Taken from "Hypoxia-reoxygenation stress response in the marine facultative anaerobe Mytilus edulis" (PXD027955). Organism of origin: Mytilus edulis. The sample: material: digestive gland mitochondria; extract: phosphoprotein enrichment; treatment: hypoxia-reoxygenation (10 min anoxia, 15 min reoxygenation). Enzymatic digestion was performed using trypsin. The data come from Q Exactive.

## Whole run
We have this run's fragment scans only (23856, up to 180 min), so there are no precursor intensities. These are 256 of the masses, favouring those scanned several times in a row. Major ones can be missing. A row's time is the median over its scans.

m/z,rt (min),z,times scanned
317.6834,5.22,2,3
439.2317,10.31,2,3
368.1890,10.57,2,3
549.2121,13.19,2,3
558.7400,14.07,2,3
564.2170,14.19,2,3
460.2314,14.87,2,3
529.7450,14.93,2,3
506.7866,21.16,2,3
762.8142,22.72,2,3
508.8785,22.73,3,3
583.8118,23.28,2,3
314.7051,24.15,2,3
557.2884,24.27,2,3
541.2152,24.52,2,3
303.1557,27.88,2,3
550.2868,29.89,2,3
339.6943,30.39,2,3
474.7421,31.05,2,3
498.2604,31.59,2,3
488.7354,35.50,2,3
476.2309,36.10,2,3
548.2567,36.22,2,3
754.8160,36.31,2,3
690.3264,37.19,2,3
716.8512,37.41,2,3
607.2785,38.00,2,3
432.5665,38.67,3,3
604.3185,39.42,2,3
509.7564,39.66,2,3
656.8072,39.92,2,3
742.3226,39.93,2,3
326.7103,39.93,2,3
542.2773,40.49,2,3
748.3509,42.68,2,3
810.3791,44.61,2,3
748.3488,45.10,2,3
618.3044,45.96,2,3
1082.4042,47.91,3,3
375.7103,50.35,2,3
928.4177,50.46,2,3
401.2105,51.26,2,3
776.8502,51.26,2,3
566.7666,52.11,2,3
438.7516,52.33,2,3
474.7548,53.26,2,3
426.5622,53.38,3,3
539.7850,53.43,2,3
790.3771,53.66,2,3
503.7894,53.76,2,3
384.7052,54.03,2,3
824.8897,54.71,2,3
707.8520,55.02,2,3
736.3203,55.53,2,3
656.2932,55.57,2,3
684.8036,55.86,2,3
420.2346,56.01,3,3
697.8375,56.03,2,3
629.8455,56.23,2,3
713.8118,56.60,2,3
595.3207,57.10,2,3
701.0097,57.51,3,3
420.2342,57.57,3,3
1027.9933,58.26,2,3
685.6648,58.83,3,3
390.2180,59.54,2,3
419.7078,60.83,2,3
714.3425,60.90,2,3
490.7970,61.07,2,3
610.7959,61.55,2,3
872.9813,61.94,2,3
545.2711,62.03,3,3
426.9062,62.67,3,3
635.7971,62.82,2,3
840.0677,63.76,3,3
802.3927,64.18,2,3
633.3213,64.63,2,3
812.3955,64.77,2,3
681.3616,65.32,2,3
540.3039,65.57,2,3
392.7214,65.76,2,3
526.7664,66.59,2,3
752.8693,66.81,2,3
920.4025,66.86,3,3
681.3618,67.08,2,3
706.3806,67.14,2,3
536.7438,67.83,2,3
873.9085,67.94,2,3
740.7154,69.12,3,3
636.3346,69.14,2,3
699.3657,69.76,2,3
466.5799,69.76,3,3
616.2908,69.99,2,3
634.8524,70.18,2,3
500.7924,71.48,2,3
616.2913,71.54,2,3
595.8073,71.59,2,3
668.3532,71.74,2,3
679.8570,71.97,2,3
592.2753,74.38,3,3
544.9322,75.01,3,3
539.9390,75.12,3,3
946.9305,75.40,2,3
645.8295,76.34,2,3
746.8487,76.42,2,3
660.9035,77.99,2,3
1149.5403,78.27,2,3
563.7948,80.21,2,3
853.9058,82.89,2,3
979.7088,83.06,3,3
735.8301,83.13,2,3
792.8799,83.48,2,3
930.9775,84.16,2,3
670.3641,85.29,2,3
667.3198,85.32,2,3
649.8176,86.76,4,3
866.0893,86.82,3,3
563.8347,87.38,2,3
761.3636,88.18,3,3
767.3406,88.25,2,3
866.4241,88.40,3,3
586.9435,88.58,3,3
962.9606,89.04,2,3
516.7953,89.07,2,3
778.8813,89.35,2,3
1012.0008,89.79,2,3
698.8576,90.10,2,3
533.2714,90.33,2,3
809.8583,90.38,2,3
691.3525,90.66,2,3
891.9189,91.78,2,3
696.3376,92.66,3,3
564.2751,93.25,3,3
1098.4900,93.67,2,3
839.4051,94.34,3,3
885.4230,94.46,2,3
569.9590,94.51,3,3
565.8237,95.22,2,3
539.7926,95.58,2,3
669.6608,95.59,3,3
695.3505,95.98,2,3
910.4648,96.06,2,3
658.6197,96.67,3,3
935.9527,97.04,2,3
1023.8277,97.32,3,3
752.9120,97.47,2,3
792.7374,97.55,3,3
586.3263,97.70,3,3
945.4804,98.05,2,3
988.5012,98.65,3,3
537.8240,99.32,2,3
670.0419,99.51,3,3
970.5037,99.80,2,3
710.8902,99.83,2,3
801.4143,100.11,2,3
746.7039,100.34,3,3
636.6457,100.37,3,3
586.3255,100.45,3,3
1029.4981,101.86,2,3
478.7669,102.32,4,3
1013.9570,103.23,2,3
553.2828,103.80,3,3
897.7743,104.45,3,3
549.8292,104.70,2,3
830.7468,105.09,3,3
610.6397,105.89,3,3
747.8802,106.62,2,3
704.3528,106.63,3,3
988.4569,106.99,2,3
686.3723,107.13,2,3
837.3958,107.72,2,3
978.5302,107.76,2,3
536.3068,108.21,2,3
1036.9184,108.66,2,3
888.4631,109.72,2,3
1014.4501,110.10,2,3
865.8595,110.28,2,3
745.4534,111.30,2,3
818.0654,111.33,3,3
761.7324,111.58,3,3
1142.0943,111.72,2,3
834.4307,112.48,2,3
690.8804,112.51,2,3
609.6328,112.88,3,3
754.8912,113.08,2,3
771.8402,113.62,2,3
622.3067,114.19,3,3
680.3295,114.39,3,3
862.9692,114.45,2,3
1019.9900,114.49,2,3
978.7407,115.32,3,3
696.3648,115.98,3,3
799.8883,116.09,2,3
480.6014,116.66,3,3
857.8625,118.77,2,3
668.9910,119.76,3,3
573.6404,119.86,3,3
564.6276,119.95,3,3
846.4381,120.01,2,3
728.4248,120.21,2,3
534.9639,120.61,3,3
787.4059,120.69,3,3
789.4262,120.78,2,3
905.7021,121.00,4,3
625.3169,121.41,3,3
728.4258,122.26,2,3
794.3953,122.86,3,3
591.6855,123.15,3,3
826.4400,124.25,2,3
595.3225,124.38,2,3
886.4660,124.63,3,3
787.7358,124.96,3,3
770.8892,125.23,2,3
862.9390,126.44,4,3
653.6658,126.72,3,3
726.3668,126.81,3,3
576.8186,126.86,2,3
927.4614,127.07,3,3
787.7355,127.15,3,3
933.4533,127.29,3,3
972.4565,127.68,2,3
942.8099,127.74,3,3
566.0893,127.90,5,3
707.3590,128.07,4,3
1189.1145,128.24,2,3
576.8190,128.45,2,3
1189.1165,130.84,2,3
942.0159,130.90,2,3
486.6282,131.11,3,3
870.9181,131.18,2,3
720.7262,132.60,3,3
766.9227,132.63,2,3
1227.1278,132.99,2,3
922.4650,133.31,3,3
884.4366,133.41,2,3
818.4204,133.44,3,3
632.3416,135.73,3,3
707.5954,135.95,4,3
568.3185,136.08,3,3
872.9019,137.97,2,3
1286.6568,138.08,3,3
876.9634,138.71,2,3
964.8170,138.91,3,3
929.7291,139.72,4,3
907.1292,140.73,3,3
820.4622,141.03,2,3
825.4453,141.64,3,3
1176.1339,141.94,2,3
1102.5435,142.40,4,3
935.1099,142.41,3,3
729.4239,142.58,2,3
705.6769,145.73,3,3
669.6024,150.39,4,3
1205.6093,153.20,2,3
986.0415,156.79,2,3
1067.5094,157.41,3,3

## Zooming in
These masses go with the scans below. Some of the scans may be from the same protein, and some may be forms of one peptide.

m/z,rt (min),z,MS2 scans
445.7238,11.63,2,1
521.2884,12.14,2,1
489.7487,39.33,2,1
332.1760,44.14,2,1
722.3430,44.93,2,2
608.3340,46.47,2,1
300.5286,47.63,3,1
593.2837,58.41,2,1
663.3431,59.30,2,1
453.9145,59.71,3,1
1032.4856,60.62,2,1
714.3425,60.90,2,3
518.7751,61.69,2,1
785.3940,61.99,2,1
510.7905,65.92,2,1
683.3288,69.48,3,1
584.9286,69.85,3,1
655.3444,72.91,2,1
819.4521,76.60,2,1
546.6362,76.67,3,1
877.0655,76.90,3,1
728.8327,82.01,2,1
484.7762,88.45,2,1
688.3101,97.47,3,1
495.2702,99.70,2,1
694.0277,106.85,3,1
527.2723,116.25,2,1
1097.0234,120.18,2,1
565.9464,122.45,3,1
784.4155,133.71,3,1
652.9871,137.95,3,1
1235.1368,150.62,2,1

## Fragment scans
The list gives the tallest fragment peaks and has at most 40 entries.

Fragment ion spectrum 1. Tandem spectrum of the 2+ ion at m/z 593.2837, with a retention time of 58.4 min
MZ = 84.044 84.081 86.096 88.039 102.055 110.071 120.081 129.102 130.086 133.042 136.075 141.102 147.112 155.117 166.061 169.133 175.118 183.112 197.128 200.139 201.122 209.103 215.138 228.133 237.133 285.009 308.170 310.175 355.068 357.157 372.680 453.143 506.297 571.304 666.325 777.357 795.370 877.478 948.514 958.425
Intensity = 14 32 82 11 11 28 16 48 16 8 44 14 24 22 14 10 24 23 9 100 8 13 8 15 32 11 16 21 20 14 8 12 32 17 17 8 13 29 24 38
Hits: {"NIYEC(cam)PVYK": "99%"}
Source protein: Uncharacterized protein (MEDL_9947, A0A8S3QMV5)
Fragment matches:
E-H2O immonium 84.044
K-NH3 immonium 84.081
L/I immonium 86.096
E immonium 102.055
y(1)-H2O 129.102
y(1)-NH3 130.086
C(cam) immonium 133.042
Y immonium 136.075
y(1) 147.112
internal PV-CO 169.133
internal PV 197.128
a(2) 200.139
b(2) 228.133
y(2) 310.175
internal C(cam)PV 357.157
internal YEC(cam) 453.143
y(4) 506.297
y(5) 666.325
y(6)-H2O 777.357
y(6) 795.370
y(7) 958.425

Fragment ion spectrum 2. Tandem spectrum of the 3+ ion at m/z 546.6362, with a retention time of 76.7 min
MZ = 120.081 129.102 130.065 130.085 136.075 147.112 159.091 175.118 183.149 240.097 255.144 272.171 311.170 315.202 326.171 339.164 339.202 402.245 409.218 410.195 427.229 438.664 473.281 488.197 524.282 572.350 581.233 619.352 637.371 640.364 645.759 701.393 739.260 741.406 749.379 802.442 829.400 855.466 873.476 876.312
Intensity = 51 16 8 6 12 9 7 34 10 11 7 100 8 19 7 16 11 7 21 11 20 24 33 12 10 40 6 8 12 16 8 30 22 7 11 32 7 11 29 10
Hits: {"QQVAPLQATEVANIR": "99%"}
Source protein: Uncharacterized protein (MEDL_9947, A0A8S3QMV5)
Fragment matches:
y(1) 175.118
b(2)-NH3 240.097
b(3)-NH3 339.164
internal PLQ 339.202
y(3) 402.245
b(4)-H2O 409.218
b(4) 427.229
y(4) 473.281
b(5) 524.282
y(5) 572.350
b(6)-H2O 619.352
b(6) 637.371
y(6) 701.393
y(7) 802.442
y(8)-H2O 855.466
y(8) 873.476

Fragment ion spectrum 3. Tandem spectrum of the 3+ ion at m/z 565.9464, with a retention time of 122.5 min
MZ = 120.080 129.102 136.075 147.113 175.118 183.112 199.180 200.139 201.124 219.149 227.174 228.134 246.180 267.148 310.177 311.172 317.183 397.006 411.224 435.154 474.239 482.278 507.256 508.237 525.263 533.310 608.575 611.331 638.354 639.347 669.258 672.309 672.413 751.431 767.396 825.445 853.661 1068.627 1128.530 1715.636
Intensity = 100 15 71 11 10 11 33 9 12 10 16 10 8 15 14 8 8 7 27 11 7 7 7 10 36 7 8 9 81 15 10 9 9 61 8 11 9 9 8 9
Hits: {"FFDGDSYIILNTYK": "99%"}
Source protein: Actin-modulator (MEDL_13851, A0A8S3QXW2)
Fragment matches:
F immonium 120.080
y(1)-H2O 129.102
Y immonium 136.075
y(1) 147.113
internal II-CO 199.180
internal LN-CO 200.139
internal II 227.174
internal LN 228.134
a(2) 267.148
y(2) 310.177
y(3) 411.224
internal FDGD 435.154
y(4)-H2O 507.256
y(4)-NH3 508.237
y(4) 525.263
y(5) 638.354
b(6) 669.258
y(6) 751.431

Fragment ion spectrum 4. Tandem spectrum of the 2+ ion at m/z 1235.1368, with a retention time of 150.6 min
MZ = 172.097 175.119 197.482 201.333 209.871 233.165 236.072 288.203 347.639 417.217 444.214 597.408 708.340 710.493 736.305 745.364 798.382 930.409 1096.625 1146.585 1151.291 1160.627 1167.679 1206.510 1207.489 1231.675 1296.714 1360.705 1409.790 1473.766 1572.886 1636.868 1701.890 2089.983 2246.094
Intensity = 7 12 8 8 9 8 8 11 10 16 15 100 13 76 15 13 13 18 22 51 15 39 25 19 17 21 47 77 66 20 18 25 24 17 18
Hits: {"LFGGSLEEYIEATSM(ox)DIPLVIR": "90%"}
Source protein: SRGAP (MEDL_34433, A0A8S3SLG4)
Fragment matches:
y(1) 175.119
a(2) 233.165
y(2) 288.203
y(5) 597.408
y(6) 710.493
y(10) 1160.627
y(11)-CH4SO 1167.679
y(11) 1231.675
y(12)-CH4SO 1296.714
y(12) 1360.705
y(14) 1636.868

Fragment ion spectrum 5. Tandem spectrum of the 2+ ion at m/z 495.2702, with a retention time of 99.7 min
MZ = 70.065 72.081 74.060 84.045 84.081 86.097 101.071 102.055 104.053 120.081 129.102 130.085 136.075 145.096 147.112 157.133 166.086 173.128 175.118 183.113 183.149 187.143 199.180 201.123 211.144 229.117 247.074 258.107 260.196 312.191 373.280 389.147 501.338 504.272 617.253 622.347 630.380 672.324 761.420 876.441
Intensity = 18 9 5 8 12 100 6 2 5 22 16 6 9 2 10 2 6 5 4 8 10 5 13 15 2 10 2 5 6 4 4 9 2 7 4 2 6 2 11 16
Hits: {"LDMEQLLK": "98%"}
Source protein: SLC30A9 (MEDL_33499, A0A8S3SGS2)
Fragment matches:
E-H2O immonium 84.045
K-NH3 immonium 84.081
L/I immonium 86.097
Q immonium 101.071
E immonium 102.055
M immonium 104.053
y(1)-H2O 129.102
y(1)-NH3 130.085
y(1) 147.112
a(2) 201.123
b(2) 229.117
internal DM 247.074
internal EQ 258.107
y(2) 260.196
y(3) 373.280
internal MEQ 389.147
y(4) 501.338
b(5) 617.253
y(5) 630.380
y(6) 761.420
y(7) 876.441

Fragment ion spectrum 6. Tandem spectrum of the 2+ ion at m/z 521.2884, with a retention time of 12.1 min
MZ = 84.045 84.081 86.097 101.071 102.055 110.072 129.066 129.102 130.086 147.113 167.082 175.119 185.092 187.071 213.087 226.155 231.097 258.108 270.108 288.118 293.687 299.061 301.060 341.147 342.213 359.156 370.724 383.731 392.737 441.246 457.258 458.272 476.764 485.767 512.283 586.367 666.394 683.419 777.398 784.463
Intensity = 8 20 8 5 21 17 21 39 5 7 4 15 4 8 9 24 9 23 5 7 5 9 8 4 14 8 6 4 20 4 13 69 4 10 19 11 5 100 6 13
Hits: {"AGETPKPVSR": "99%"}
Source protein: LIM zinc-binding domain-containing protein (MEDL_68102, A0A8S3VFX6)
Fragment matches:
E-H2O immonium 84.045
K-NH3 immonium 84.081
a(2) 101.071
E immonium 102.055
b(2) 129.066
y(1) 175.119
internal GE 187.071
internal ET-H2O 213.087
internal PK 226.155
internal ET 231.097
b(3) 258.108
internal GET-H2O 270.108
internal GET 288.118
y(5) 2+ 293.687
b(4)-H2O 341.147
y(6) 2+ 342.213
b(4) 359.156
y(7)-H2O 2+ 383.731
y(7) 2+ 392.737
y(4)-NH3 441.246
y(8) 2+ 457.258
y(4) 458.272
y(9)-H2O 2+ 476.764
y(9) 2+ 485.767
p-H2O 2+ 512.283
y(5) 586.367
y(6)-NH3 666.394
y(6) 683.419
y(7) 784.463

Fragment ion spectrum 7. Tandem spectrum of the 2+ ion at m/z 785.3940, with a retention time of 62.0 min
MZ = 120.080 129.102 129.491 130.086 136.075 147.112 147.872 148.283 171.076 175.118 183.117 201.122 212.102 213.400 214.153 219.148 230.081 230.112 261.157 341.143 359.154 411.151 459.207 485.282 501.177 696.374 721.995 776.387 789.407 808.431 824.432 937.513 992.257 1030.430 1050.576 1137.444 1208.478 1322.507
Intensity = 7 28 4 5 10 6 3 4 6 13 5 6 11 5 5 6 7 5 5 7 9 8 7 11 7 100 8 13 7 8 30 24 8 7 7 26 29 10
Hits: {"QTEC(cam)LLQPNPNVR with an M+1 precursor": "99%"}
Source protein: SH3GLB1 (MEDL_7287, A0A8S3Q6M9)
Fragment matches:
y(1) 175.118
b(2)-H2O 212.102
b(2) 230.112
b(3)-H2O 341.143
b(3) 359.154
y(4) 485.282
b(4)-H2O 501.177
y(6) 696.374
y(7) 824.432
y(8) 937.513

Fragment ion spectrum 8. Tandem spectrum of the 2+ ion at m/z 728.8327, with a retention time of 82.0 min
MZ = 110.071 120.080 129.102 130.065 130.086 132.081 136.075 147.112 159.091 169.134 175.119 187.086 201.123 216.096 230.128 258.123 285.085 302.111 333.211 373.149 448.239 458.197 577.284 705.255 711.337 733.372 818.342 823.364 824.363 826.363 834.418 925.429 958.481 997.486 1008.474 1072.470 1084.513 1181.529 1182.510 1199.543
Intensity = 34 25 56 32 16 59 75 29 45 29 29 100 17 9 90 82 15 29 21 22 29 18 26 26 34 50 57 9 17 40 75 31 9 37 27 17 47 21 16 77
Hits: {"AWDSYTGVEDSVK": "99%"}
Source protein: Uncharacterized protein (MEDL_9947, A0A8S3QMV5)
Fragment matches:
y(1)-H2O 129.102
y(1)-NH3 130.086
Y immonium 136.075
y(1) 147.112
W immonium 159.091
a(2) 230.128
b(2) 258.123
internal WD 302.111
y(3) 333.211
b(3) 373.149
y(4) 448.239
y(5) 577.284
y(7) 733.372
y(8) 834.418
y(9) 997.486
y(10) 1084.513
y(11)-H2O 1181.529
y(11)-NH3 1182.510
y(11) 1199.543

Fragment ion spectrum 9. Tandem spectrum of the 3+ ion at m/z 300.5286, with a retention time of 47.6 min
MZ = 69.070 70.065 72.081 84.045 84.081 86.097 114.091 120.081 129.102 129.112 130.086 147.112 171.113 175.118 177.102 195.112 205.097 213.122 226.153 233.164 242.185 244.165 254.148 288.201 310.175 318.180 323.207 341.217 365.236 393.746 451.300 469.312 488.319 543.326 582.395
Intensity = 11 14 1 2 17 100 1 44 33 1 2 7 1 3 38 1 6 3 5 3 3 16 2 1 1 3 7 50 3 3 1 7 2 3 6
Hits: {"IGFLKPPK": "99%"}
Source protein: Protein FAM210B, mitochondrial (MEDL_67521, A0A8S3VPY5)
Fragment matches:
P immonium 70.065
K-NH3 immonium 84.081
L/I immonium 86.097
F immonium 120.081
y(1)-H2O 129.102
y(1)-NH3 130.086
y(1) 147.112
b(2) 171.113
internal GF-CO 177.102
internal PP 195.112
internal GF 205.097
y(2)-H2O 226.153
internal LK 242.185
y(2) 244.165
b(3) 318.180
y(3)-H2O 323.207
y(3) 341.217
y(6) 2+ 365.236
y(7) 2+ 393.746
y(4)-H2O 451.300
y(4) 469.312
y(5) 582.395

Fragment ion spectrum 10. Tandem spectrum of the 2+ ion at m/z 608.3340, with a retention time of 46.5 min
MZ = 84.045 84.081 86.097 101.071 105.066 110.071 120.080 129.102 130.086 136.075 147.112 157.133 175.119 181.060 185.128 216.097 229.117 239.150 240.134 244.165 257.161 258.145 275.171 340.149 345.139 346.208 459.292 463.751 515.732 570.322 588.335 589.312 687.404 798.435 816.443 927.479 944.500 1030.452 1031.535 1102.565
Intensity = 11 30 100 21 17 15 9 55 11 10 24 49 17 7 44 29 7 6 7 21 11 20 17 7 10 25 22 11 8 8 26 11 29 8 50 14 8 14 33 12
Hits: {"LASQEVELAQK": "99%"}
Source protein: Uncharacterized protein (MEDL_9947, A0A8S3QMV5)
Fragment matches:
E-H2O immonium 84.045
K-NH3 immonium 84.081
L/I immonium 86.097
Q immonium 101.071
y(1)-H2O 129.102
y(1)-NH3 130.086
y(1) 147.112
a(2) 157.133
b(2) 185.128
internal SQ 216.097
internal EV 229.117
a(3) 244.165
y(2)-H2O 257.161
y(2)-NH3 258.145
y(2) 275.171
internal SQE 345.139
y(3) 346.208
y(4) 459.292
y(8)-H2O 2+ 463.751
y(5)-H2O 570.322
y(5) 588.335
y(6) 687.404
y(7)-H2O 798.435
y(7) 816.443
y(8)-NH3 927.479
y(8) 944.500
y(9) 1031.535
y(10) 1102.565

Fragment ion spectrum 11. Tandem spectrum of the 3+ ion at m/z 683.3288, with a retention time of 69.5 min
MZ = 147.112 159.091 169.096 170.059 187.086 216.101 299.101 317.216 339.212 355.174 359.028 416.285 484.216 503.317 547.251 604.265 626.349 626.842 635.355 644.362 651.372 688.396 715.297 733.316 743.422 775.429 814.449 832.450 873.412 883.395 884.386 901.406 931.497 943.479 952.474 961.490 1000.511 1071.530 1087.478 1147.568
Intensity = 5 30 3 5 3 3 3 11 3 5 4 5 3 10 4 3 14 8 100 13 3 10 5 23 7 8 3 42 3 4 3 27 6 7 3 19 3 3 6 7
Hits: {"KESAMGEPAWEGSGQSVGLK": "99%"}
Source protein: Actin-modulator (MEDL_13851, A0A8S3QXW2)
Fragment matches:
y(1) 147.112
W immonium 159.091
internal PA 169.096
y(3) 317.216
internal PAW 355.174
y(4) 416.285
internal EPAW 484.216
y(5) 503.317
b(5) 547.251
y(7) 688.396
b(7)-H2O 715.297
b(7) 733.316
y(8) 775.429
y(9) 832.450
a(9) 873.412
b(9)-H2O 883.395
b(9)-NH3 884.386
b(9) 901.406
y(10)-H2O 943.479
y(10) 961.490
b(10) 1087.478
y(11) 1147.568

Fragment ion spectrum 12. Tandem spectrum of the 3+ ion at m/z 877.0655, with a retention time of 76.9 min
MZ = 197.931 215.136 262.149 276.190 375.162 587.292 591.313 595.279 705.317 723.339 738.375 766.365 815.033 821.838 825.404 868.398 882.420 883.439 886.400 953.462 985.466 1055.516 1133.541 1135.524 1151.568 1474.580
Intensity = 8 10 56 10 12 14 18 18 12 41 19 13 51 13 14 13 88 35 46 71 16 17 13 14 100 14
Hits: {"EIHNTQYVAC(cam)M(ox)NPTAGSFTIDSR with an M+1 precursor": "95%"}
Source protein: Uncharacterized protein (MEDL_9947, A0A8S3QMV5)
Fragment matches:
a(2) 215.136
y(2) 262.149
b(5) 595.279
b(6) 723.339
y(6) 738.375
y(7) 825.404
y(8) 882.420
b(7) 886.400
y(9) 953.462
b(8) 985.466
y(11)-H2O 1133.541
y(11) 1151.568

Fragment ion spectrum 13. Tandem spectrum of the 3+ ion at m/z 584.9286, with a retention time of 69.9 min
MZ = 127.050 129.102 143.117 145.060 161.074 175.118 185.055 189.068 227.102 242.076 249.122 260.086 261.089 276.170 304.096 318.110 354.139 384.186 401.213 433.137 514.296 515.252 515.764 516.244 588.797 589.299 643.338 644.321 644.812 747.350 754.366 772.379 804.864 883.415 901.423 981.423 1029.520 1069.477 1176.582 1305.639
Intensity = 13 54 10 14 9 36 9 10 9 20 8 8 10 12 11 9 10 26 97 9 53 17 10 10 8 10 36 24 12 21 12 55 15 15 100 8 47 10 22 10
Hits: {"GSDGMEFKEEELPER": "99%"}
Source protein: LIM zinc-binding domain-containing protein (MEDL_68102, A0A8S3VFX6)
Fragment matches:
b(2)-H2O 127.050
b(2) 145.060
internal GM-CO 161.074
y(1) 175.118
internal GM 189.068
internal PE 227.102
b(3)-H2O 242.076
b(3) 260.086
internal ME 261.089
internal FK 276.170
internal DGM 304.096
internal GME 318.110
y(3)-NH3 384.186
y(3) 401.213
internal DGME 433.137
y(4) 514.296
y(9) 2+ 588.797
y(9) 2+ M+1 589.299
y(5) 643.338
y(12) 2+ 747.350
y(6)-H2O 754.366
y(6) 772.379
y(13) 2+ 804.864
y(7)-H2O 883.415
y(7) 901.423
y(8) 1029.520
y(9) 1176.582
y(10) 1305.639

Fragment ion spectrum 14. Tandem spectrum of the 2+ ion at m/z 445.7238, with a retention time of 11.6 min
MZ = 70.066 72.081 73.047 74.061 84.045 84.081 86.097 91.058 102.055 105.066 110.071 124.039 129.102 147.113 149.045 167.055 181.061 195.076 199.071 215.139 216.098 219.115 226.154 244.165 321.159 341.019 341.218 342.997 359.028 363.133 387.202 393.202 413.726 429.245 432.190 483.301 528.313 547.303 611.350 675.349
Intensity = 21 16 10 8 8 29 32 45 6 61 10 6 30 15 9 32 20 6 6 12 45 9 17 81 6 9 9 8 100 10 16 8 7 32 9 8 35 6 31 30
Hits: {"SQM(ox)VGQPK": "99%"}
Source protein: SRGAP (MEDL_34433, A0A8S3SLG4)
Fragment matches:
P immonium 70.066
V immonium 72.081
Q-NH3 immonium 84.045
K-NH3 immonium 84.081
y(1)-H2O 129.102
y(1) 147.113
b(2)-NH3 199.071
b(2) 216.098
y(2)-H2O 226.154
y(2) 244.165
b(3) 363.133
p-CH4SO 2+ 413.726
y(4) 429.245
internal QM(ox)VG 432.190
y(5) 528.313
y(6)-CH4SO 611.350
y(6) 675.349

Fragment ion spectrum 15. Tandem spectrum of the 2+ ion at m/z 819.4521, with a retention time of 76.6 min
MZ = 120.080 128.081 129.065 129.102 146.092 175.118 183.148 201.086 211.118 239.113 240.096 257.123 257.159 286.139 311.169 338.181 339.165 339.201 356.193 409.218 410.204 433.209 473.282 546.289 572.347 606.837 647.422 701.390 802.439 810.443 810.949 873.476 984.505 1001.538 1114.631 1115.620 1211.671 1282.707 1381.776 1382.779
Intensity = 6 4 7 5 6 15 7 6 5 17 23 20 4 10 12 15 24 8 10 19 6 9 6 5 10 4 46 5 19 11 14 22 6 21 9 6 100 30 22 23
Same neutral mass as scan 2, at another charge and at about the same time. The peaks in common include that scan's y(1), y(4), y(5), y(6), y(7) and y(8).
Hits: {"QQVAPLQATEVANIR": "99%"}
Source protein: Uncharacterized protein (MEDL_9947, A0A8S3QMV5)
Fragment matches:
y(1) 175.118
b(2)-H2O 239.113
b(2)-NH3 240.096
b(2) 257.123
b(3)-H2O 338.181
b(3)-NH3 339.165
internal PLQ 339.201
b(3) 356.193
b(4)-H2O 409.218
b(4)-NH3 410.204
y(4) 473.282
y(5) 572.347
y(6) 701.390
y(7) 802.439
p-H2O 2+ 810.443
p-H2O 2+ M+1 810.949
y(8) 873.476
y(9)-NH3 984.505
y(9) 1001.538
y(11) 1211.671
y(12) 1282.707
y(13) 1381.776
y(13) M+1 1382.779

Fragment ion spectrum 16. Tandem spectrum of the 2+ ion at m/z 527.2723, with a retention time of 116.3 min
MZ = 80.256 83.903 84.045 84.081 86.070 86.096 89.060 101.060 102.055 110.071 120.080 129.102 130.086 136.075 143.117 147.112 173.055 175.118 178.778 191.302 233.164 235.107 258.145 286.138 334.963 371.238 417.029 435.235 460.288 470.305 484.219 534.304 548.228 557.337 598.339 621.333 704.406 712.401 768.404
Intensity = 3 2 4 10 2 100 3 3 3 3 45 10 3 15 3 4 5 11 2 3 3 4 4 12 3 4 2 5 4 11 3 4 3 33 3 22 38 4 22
Hits: {"DGLFSVIM(ox)R": "99%"}
Source protein: Uncharacterized protein (MEDL_9947, A0A8S3QMV5)
Fragment matches:
L/I immonium 86.096
F immonium 120.080
b(2) 173.055
y(1) 175.118
internal FS 235.107
a(3) 258.145
b(3) 286.138
y(3)-CH4SO 371.238
y(3) 435.235
y(4)-CH4SO 470.305
y(4) 534.304
y(5)-CH4SO 557.337
y(5) 621.333
y(6)-CH4SO 704.406
y(6) 768.404

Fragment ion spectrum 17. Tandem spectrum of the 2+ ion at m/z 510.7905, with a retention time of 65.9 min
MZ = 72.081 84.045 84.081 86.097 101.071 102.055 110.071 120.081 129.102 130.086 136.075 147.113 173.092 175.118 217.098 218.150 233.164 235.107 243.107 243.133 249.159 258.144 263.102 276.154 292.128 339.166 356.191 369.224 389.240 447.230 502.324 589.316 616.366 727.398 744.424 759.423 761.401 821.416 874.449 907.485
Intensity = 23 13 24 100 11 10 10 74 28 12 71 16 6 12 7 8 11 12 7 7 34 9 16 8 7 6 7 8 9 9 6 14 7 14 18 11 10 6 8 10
Hits: {"LYQNLLEK": "99%"}
Source protein: Uncharacterized protein (MEDL_9947, A0A8S3QMV5)
Fragment matches:
E-H2O immonium 84.045
K-NH3 immonium 84.081
L/I immonium 86.097
Q immonium 101.071
E immonium 102.055
y(1)-H2O 129.102
y(1)-NH3 130.086
Y immonium 136.075
y(1) 147.113
internal QN 243.107
internal LE 243.133
a(2) 249.159
y(2)-H2O 258.144
y(2) 276.154
internal YQ 292.128
internal QNL 356.191
y(3) 389.240
y(4) 502.324
y(5) 616.366
y(6)-NH3 727.398
y(6) 744.424
y(7) 907.485

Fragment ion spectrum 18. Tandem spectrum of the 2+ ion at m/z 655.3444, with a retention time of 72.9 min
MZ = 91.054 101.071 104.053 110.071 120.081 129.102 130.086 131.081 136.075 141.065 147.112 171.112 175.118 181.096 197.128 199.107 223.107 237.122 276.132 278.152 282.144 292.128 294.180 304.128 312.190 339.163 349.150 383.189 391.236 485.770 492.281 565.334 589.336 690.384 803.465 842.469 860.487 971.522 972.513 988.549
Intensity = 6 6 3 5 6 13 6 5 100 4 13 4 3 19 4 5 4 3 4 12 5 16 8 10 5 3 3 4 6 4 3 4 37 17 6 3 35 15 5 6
Hits: {"GTYQGLTPTIMK": "99%"}
Source protein: Citrate transport protein (MEDL_48288, A0A8S3TWG4)
Fragment matches:
Q immonium 101.071
M immonium 104.053
y(1)-H2O 129.102
y(1)-NH3 130.086
a(2) 131.081
Y immonium 136.075
b(2)-H2O 141.065
y(1) 147.112
internal GL 171.112
internal TP-H2O 181.096
internal TP 199.107
y(2) 278.152
internal YQ 292.128
internal LTP-H2O 294.180
b(3)-H2O 304.128
internal LTP 312.190
internal YQG 349.150
y(3) 391.236
y(9)-H2O 2+ 485.770
y(4) 492.281
y(5) 589.336
y(6) 690.384
y(7) 803.465
y(8)-H2O 842.469
y(8) 860.487
y(9)-NH3 971.522
y(9) 988.549

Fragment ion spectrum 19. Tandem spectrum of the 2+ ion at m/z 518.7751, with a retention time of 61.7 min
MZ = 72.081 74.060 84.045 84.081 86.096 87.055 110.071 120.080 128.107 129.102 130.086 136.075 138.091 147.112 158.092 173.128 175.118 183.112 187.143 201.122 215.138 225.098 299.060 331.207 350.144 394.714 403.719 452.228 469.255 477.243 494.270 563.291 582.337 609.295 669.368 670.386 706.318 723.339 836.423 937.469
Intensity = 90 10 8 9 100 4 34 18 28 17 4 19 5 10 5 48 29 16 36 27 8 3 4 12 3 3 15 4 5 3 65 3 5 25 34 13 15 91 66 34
Hits: {"VTINDYGVR": "99%"}
Source protein: Citrate transport protein (MEDL_48288, A0A8S3TWG4)
Fragment matches:
V immonium 72.081
T immonium 74.060
L/I immonium 86.096
N immonium 87.055
Y immonium 136.075
y(1)-NH3 158.092
a(2) 173.128
y(1) 175.118
b(2)-H2O 183.112
internal TI-CO 187.143
b(2) 201.122
internal TI 215.138
y(3) 331.207
y(4)-NH3 477.243
y(4) 494.270
y(5) 609.295
y(6)-NH3 706.318
y(6) 723.339
y(7) 836.423
y(8) 937.469

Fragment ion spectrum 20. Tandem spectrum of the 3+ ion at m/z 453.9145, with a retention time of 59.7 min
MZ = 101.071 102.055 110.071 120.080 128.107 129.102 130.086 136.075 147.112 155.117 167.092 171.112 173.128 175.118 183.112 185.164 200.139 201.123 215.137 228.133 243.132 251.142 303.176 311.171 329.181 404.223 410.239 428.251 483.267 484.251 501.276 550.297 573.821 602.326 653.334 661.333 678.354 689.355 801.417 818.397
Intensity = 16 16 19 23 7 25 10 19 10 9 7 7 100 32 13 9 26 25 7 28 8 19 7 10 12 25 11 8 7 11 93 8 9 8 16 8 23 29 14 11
Hits: {"TVAGVLESTPTQR with an M+1 precursor": "99%"}
Source protein: LIM zinc-binding domain-containing protein (MEDL_68102, A0A8S3VFX6)
Fragment matches:
Q immonium 101.071
E immonium 102.055
internal VA 171.112
a(2) 173.128
y(1) 175.118
b(2)-H2O 183.112
b(2) 201.123
internal LE-CO 215.137
internal VAG 228.133
internal LE 243.132
y(4) 2+ 251.142
y(2) 303.176
b(4)-H2O 311.171
b(4) 329.181
y(3) 404.223
b(5)-H2O 410.239
b(5) 428.251
y(4)-H2O 483.267
y(4)-NH3 484.251
y(4) 501.276
y(5) 602.326
y(6) 689.355
y(7) 818.397

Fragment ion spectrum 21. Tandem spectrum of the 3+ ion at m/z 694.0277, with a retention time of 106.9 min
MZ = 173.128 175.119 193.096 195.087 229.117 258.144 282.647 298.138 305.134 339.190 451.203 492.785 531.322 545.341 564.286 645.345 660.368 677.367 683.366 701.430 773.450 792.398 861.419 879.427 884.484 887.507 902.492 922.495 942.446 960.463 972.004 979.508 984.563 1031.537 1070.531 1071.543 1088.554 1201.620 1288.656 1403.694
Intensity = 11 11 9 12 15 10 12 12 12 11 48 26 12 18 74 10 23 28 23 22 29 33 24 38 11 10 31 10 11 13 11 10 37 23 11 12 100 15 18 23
Hits: {"HGQQLIDSLGEEIDRIEK": "99%"}
Source protein: SLC30A9 (MEDL_33499, A0A8S3SGS2)
Fragment matches:
b(2) 195.087
internal ID 229.117
y(2)-H2O 258.144
b(5) 2+ 282.647
b(3)-H2O 305.134
b(6) 2+ 339.190
b(4) 451.203
y(4) 545.341
b(5) 564.286
y(5) 660.368
b(6) 677.367
y(6) 773.450
b(7) 792.398
b(8)-H2O 861.419
b(8) 879.427
y(7)-H2O 884.484
y(7) 902.492
y(17) 2+ 972.004
y(8) 1031.537
y(9) 1088.554
y(11) 1288.656
y(12) 1403.694

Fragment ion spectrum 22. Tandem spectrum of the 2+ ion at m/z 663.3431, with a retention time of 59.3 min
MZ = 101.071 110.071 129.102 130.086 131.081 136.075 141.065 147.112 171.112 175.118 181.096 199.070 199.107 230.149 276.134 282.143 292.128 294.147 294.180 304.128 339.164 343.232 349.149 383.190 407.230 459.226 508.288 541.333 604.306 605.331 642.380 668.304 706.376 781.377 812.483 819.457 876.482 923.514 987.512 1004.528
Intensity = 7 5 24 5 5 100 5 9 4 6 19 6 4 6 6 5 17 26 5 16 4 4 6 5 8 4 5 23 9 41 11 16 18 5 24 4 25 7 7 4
Compared with scan 18, the neutral mass is about 16.00 Da heavier. The peaks in common include that scan's y(1). Moved by the same mass: scan 18's y(2) to 294.147, y(3) to 407.230, y(5) to 605.331, y(6) to 706.376, y(7) to 819.457.
Hits: {"GTYQGLTPTIM(ox)K": "99%"}
Source protein: Citrate transport protein (MEDL_48288, A0A8S3TWG4)
Fragment matches:
Q immonium 101.071
y(1)-H2O 129.102
y(1)-NH3 130.086
a(2) 131.081
Y immonium 136.075
b(2)-H2O 141.065
y(1) 147.112
internal GL 171.112
internal TP-H2O 181.096
internal TP 199.107
y(2)-CH4SO 230.149
internal YQ 292.128
y(2) 294.147
b(3)-H2O 304.128
y(3)-CH4SO 343.232
internal YQG 349.149
y(3) 407.230
internal PTIM(ox) 459.226
y(5)-CH4SO 541.333
y(5) 605.331
y(6)-CH4SO 642.380
y(6) 706.376
y(8)-CH4SO 812.483
y(7) 819.457
y(8) 876.482
y(9)-NH3 987.512

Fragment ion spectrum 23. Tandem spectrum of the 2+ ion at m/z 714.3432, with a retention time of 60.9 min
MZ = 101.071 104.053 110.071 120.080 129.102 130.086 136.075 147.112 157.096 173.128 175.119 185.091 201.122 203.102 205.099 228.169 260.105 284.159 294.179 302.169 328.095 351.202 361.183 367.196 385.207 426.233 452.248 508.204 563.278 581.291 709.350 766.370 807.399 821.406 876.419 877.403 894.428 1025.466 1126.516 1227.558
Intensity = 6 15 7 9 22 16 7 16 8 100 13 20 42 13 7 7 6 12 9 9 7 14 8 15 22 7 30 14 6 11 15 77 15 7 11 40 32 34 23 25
Hits: {"SITTMQGGAETGFK": "99%"}
Source protein: Actin-modulator (MEDL_13851, A0A8S3QXW2)
Fragment matches:
Q immonium 101.071
M immonium 104.053
F immonium 120.080
y(1)-H2O 129.102
y(1)-NH3 130.086
y(1) 147.112
a(2) 173.128
internal TT-H2O 185.091
b(2) 201.122
internal TT 203.102
internal MQ 260.105
b(3)-H2O 284.159
y(2) 294.179
b(3) 302.169
y(3) 351.202
b(4)-H2O 385.207
y(4) 452.248
y(5)-H2O 563.278
y(5) 581.291
y(7) 709.350
y(8) 766.370
y(9)-H2O 876.419
y(9)-NH3 877.403
y(9) 894.428
y(10) 1025.466
y(11) 1126.516
y(12) 1227.558

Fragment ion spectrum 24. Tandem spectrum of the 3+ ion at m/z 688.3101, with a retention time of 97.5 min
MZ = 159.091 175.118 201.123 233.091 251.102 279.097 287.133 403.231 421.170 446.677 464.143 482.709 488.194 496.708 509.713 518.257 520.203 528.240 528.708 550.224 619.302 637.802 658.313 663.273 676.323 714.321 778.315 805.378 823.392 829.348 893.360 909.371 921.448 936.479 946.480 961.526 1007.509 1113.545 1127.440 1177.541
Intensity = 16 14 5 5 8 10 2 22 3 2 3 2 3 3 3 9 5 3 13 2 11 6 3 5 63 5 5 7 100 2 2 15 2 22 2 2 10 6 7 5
Hits: {"YDWKDSNM(ox)ALFGTDVER": "99%"}
Source protein: Actin-modulator (MEDL_13851, A0A8S3QXW2)
Fragment matches:
W immonium 159.091
y(1) 175.118
a(2) 251.102
b(2) 279.097
y(2)-NH3 287.133
y(3) 403.231
internal FGTD 421.170
b(7)-NH3 2+ 446.677
internal DSNM(ox) 464.143
y(4) 518.257
b(8) 2+ 528.708
y(5) 619.302
y(6)-H2O 658.313
y(6) 676.323
y(7)-H2O 805.378
y(7) 823.392
b(7) 909.371
y(8) 936.479
y(9) 1007.509
b(9) 1127.440

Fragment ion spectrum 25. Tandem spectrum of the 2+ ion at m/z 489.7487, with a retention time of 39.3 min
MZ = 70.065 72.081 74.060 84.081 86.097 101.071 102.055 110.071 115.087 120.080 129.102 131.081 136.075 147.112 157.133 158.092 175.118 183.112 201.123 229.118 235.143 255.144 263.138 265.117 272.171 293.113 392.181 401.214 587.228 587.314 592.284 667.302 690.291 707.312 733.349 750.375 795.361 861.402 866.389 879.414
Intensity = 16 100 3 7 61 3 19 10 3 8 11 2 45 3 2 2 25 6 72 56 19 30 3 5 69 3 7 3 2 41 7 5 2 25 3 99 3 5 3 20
Hits: {"VEYVSEPR": "99%"}
Source protein: LIM zinc-binding domain-containing protein (MEDL_68102, A0A8S3VFX6)
Fragment matches:
P immonium 70.065
V immonium 72.081
E immonium 102.055
Y immonium 136.075
y(1)-NH3 158.092
y(1) 175.118
a(2) 201.123
b(2) 229.118
internal YV-CO 235.143
y(2)-NH3 255.144
internal YV 263.138
internal EY-CO 265.117
y(2) 272.171
internal EY 293.113
b(3) 392.181
y(3) 401.214
y(5) 587.314
y(6)-NH3 733.349
y(6) 750.375
y(7)-H2O 861.402
y(7) 879.414

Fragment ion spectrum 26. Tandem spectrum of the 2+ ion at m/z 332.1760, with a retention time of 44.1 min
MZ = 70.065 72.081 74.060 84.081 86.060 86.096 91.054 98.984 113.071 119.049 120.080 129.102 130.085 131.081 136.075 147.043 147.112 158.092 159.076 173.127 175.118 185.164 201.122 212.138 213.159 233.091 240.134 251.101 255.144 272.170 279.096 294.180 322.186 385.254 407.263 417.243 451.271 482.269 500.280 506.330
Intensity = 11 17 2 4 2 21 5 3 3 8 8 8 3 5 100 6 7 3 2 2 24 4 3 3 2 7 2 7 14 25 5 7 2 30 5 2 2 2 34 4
Hits: unknown

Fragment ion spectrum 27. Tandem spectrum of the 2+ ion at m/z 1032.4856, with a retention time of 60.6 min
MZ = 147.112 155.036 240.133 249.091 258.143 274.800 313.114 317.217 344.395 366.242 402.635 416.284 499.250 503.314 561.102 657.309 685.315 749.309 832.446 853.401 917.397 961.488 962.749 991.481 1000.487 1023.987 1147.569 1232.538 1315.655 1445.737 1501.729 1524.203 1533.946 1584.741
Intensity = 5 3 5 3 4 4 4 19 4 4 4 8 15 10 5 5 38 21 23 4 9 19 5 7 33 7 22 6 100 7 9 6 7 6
Relative to scan 11, this peptide measures about 15.99 Da heavier. Shared peaks include scan 11's y(1), y(3), y(4), y(5), y(9), y(10) and y(11). Shifted by that mass: that scan's b(7) to 749.309, b(9) to 917.397.
Hits: {"KESAM(ox)GEPAWEGSGQSVGLK": "99%"}
Source protein: Actin-modulator (MEDL_13851, A0A8S3QXW2)
Fragment matches:
y(1) 147.112
b(2)-H2O 240.133
b(2) 258.143
y(3) 317.217
y(4) 416.284
b(5)-CH4SO 499.250
y(5) 503.314
b(7)-CH4SO 685.315
b(7) 749.309
y(9) 832.446
b(9)-CH4SO 853.401
b(9) 917.397
y(10) 961.488
p-CH4SO 2+ 1000.487
y(11) 1147.569
y(13) 1315.655
y(15) 1501.729

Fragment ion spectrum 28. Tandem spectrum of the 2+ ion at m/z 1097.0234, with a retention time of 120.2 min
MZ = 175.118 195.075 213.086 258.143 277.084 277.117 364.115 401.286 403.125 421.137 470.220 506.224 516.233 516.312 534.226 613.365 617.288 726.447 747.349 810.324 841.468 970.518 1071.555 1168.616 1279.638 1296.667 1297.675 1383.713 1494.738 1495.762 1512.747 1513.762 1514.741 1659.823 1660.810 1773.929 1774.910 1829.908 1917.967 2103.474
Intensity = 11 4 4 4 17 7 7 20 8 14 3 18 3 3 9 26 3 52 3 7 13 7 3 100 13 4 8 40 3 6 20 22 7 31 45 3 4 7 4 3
Hits: {"M(ox)ESGIFESQPTEDLPDIIR": "99%"}
Source protein: LIM zinc-binding domain-containing protein (MEDL_68102, A0A8S3VFX6)
Fragment matches:
y(1) 175.118
b(2)-CH4SO 213.086
internal SGI 258.143
b(2) 277.084
internal FE 277.117
b(3) 364.115
y(3) 401.286
b(4)-H2O 403.125
b(4) 421.137
b(5)-CH4SO 470.220
a(5) 506.224
y(4) 516.312
b(5) 534.226
y(5) 613.365
b(6)-CH4SO 617.288
y(6) 726.447
b(7) 810.324
y(7) 841.468
y(8) 970.518
y(9) 1071.555
y(10) 1168.616
y(11)-NH3 1279.638
y(11) 1296.667
y(12) 1383.713
y(13)-H2O 1494.738
y(13) 1512.747
y(13) M+1 1513.762
y(14) 1659.823
y(16) 1829.908

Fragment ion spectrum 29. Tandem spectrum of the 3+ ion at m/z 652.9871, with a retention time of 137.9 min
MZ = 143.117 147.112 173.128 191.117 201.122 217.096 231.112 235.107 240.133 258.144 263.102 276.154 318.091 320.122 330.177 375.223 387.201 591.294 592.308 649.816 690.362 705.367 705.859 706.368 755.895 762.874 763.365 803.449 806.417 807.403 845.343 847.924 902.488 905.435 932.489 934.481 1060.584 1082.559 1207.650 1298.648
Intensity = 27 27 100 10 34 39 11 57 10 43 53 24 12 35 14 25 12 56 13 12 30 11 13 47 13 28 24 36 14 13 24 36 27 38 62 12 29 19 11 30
Hits: {"FDGIDSDFKELVSEVEK": "99%"}
Source protein: Uncharacterized protein (MEDL_9947, A0A8S3QMV5)
Fragment matches:
y(1) 147.112
a(2) 235.107
y(2)-H2O 258.144
b(2) 263.102
y(2) 276.154
internal DSD 318.091
b(3) 320.122
y(3) 375.223
y(5) 591.294
y(6) 690.362
y(13) 2+ 762.874
y(7) 803.449
y(15) 2+ 847.924
y(16) 2+ 905.435
y(8) 932.489
y(9) 1060.584
y(10) 1207.650

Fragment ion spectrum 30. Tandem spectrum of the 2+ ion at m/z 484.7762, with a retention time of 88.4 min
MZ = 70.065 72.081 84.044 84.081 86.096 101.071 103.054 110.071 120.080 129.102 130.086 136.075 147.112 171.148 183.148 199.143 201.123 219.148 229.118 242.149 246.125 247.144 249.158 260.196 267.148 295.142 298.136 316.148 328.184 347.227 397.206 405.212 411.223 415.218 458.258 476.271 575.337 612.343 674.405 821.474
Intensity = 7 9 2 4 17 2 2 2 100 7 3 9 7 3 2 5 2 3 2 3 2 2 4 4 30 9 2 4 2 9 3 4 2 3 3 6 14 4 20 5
Hits: {"FFVVESLK": "99%"}
Source protein: Citrate transport protein (MEDL_48288, A0A8S3TWG4)
Fragment matches:
V immonium 72.081
E-H2O immonium 84.044
K-NH3 immonium 84.081
L/I immonium 86.096
F immonium 120.080
y(1)-H2O 129.102
y(1)-NH3 130.086
y(1) 147.112
internal VV-CO 171.148
internal VV 199.143
internal SL 201.123
internal FV-CO 219.148
internal VE 229.118
internal FV 247.144
y(2) 260.196
a(2) 267.148
b(2) 295.142
internal VES-H2O 298.136
internal VES 316.148
internal VVE 328.184
y(3) 347.227
internal VVES 415.218
y(4)-H2O 458.258
y(4) 476.271
y(5) 575.337
y(6) 674.405
y(7) 821.474

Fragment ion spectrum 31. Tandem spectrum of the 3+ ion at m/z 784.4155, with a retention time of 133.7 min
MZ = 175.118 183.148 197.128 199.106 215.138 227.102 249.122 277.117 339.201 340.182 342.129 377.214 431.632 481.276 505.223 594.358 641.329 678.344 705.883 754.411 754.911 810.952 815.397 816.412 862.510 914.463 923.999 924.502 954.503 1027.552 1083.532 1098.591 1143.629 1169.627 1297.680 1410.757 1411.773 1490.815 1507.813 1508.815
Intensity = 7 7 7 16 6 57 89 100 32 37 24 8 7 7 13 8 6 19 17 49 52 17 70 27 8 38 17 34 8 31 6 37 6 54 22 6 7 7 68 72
Hits: {"FELDPEIPLQAALVHTAETTR": "99%"}
Source protein: a variant or close relative of Uncharacterized protein (MEDL_9947, A0A8S3QMV5)
Fragment matches:
y(1) 175.118
internal PE-CO 199.106
internal PE 227.102
a(2) 249.122
b(2) 277.117
internal PLQ 339.201
internal PEI 340.182
internal DPE 342.129
y(3) 377.214
internal PLQAA 481.276
b(4) 505.223
internal PLQAAL 594.358
y(6) 678.344
y(13) 2+ 705.883
y(14) 2+ 754.411
y(14) 2+ M+1 754.911
y(15) 2+ 810.952
y(7) 815.397
y(8) 914.463
y(17) 2+ 923.999
y(17) 2+ M+1 924.502
y(9) 1027.552
y(10) 1098.591
y(11) 1169.627
y(12) 1297.680
y(13) 1410.757
y(14) 1507.813
y(14) M+1 1508.815

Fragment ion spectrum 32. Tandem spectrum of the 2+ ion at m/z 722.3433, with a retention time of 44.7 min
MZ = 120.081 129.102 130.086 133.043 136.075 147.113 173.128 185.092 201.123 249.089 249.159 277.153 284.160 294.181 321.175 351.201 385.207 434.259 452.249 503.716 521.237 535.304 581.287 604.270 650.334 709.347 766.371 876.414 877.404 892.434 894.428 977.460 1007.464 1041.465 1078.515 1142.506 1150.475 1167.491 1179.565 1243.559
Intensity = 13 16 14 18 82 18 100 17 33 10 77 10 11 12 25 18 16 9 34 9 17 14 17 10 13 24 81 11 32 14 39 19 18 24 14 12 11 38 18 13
Against scan 23, the neutral mass is about 16.00 Da heavier. Recurring here: scan 23's y(1), y(2), y(3), y(4), y(5), y(7), y(8) and y(9). Shifted by that mass: that scan's y(10) to 1041.465, y(11) to 1142.506, y(12) to 1243.559.
Hits: {"SITTM(ox)QGGAETGFK": "99%"}
Source protein: Actin-modulator (MEDL_13851, A0A8S3QXW2)
Fragment matches:
F immonium 120.081
y(1)-H2O 129.102
y(1)-NH3 130.086
y(1) 147.113
a(2) 173.128
b(2) 201.123
internal TM(ox) 249.089
y(2)-NH3 277.153
b(3)-H2O 284.160
y(2) 294.181
y(3) 351.201
b(4)-H2O 385.207
y(4) 452.249
y(10) 2+ 521.237
y(5) 581.287
y(7) 709.347
y(8) 766.371
y(9)-H2O 876.414
y(9)-NH3 877.404
y(9) 894.428
y(10)-CH4SO 977.460
y(10) 1041.465
y(11)-CH4SO 1078.515
y(11) 1142.506
y(12)-CH4SO 1179.565
y(12) 1243.559
Apparently also in the isolation window: YIC(cam)DNQDTISSK, charge 2, m/z 722.32; its peaks: y(3) 321.175, y(4) 434.259, y(5) 535.304, y(6) 650.334, y(8) 892.434, y(9) 1007.464, y(10) 1167.491

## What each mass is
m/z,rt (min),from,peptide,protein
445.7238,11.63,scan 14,SQM(ox)VGQPK,SRGAP (A0A8S3SLG4)
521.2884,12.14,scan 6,AGETPKPVSR,LIM zinc-binding domain-containing protein (A0A8S3VFX6)
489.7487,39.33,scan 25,VEYVSEPR,LIM zinc-binding domain-containing protein (A0A8S3VFX6)
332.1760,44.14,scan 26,unassigned,-
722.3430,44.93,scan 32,SITTM(ox)QGGAETGFK,Actin-modulator (A0A8S3QXW2)
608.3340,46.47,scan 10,LASQEVELAQK,Uncharacterized protein (A0A8S3QMV5)
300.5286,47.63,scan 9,IGFLKPPK,"Protein FAM210B, mitochondrial (A0A8S3VPY5)"
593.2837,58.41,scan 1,NIYEC(cam)PVYK,Uncharacterized protein (A0A8S3QMV5)
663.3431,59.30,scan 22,GTYQGLTPTIM(ox)K,Citrate transport protein (A0A8S3TWG4)
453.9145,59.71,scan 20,TVAGVLESTPTQR with an M+1 precursor,LIM zinc-binding domain-containing protein (A0A8S3VFX6)
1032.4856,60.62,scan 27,KESAM(ox)GEPAWEGSGQSVGLK,Actin-modulator (A0A8S3QXW2)
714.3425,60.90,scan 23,SITTMQGGAETGFK,Actin-modulator (A0A8S3QXW2)
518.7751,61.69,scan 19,VTINDYGVR,Citrate transport protein (A0A8S3TWG4)
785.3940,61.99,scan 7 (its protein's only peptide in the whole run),QTEC(cam)LLQPNPNVR with an M+1 precursor,SH3GLB1 (A0A8S3Q6M9) (rests on one peptide)
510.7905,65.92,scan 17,LYQNLLEK,Uncharacterized protein (A0A8S3QMV5)
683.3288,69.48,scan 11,KESAMGEPAWEGSGQSVGLK,Actin-modulator (A0A8S3QXW2)
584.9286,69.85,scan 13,GSDGMEFKEEELPER,LIM zinc-binding domain-containing protein (A0A8S3VFX6)
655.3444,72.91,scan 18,GTYQGLTPTIMK,Citrate transport protein (A0A8S3TWG4)
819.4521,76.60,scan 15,QQVAPLQATEVANIR,Uncharacterized protein (A0A8S3QMV5)
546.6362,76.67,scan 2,QQVAPLQATEVANIR,Uncharacterized protein (A0A8S3QMV5)
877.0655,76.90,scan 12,EIHNTQYVAC(cam)M(ox)NPTAGSFTIDSR with an M+1 precursor,Uncharacterized protein (A0A8S3QMV5)
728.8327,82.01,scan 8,AWDSYTGVEDSVK,Uncharacterized protein (A0A8S3QMV5)
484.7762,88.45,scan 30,FFVVESLK,Citrate transport protein (A0A8S3TWG4)
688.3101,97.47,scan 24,YDWKDSNM(ox)ALFGTDVER,Actin-modulator (A0A8S3QXW2)
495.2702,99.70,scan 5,LDMEQLLK,SLC30A9 (A0A8S3SGS2)
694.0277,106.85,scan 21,HGQQLIDSLGEEIDRIEK,SLC30A9 (A0A8S3SGS2)
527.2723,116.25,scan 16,DGLFSVIM(ox)R,Uncharacterized protein (A0A8S3QMV5)
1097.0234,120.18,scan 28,M(ox)ESGIFESQPTEDLPDIIR,LIM zinc-binding domain-containing protein (A0A8S3VFX6)
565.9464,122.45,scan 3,FFDGDSYIILNTYK,Actin-modulator (A0A8S3QXW2)
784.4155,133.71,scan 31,FELDPEIPLQAALVHTAETTR,a variant or close relative of Uncharacterized protein (A0A8S3QMV5)
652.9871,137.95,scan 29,FDGIDSDFKELVSEVEK,Uncharacterized protein (A0A8S3QMV5)
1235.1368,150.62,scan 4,LFGGSLEEYIEATSM(ox)DIPLVIR,SRGAP (A0A8S3SLG4)

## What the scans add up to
- Scans 1, 2, 8, 10, 12, 15, 16, 17, 29 and 31: 9 peptides of Uncharacterized protein (MEDL_9947, A0A8S3QMV5) or of its close relatives.
- Scans 3, 11, 23, 24, 27 and 32: 4 peptides of Actin-modulator (MEDL_13851, A0A8S3QXW2). These scans cover residues 10-26, 30-49, 69-82 and 145-158 of its 404 residues.
- Scans 4 and 14: 2 peptides of SRGAP (MEDL_34433, A0A8S3SLG4). These scans cover residues 80-109 of its 744 residues.
- Scans 5 and 21: 2 peptides of SLC30A9 (MEDL_33499, A0A8S3SGS2). These scans cover residues 532-539 and 557-574 of its 591 residues.
- Scans 6, 13, 20, 25 and 28: 5 peptides of LIM zinc-binding domain-containing protein (MEDL_68102, A0A8S3VFX6). These scans cover residues 235-253, 302-309, 391-403, 409-423 and 619-628 of its 750 residues.
- Scans 18, 19, 22 and 30: 3 peptides of Citrate transport protein (MEDL_48288, A0A8S3TWG4). These scans cover residues 48-56, 153-164 and 173-180 of its 285 residues.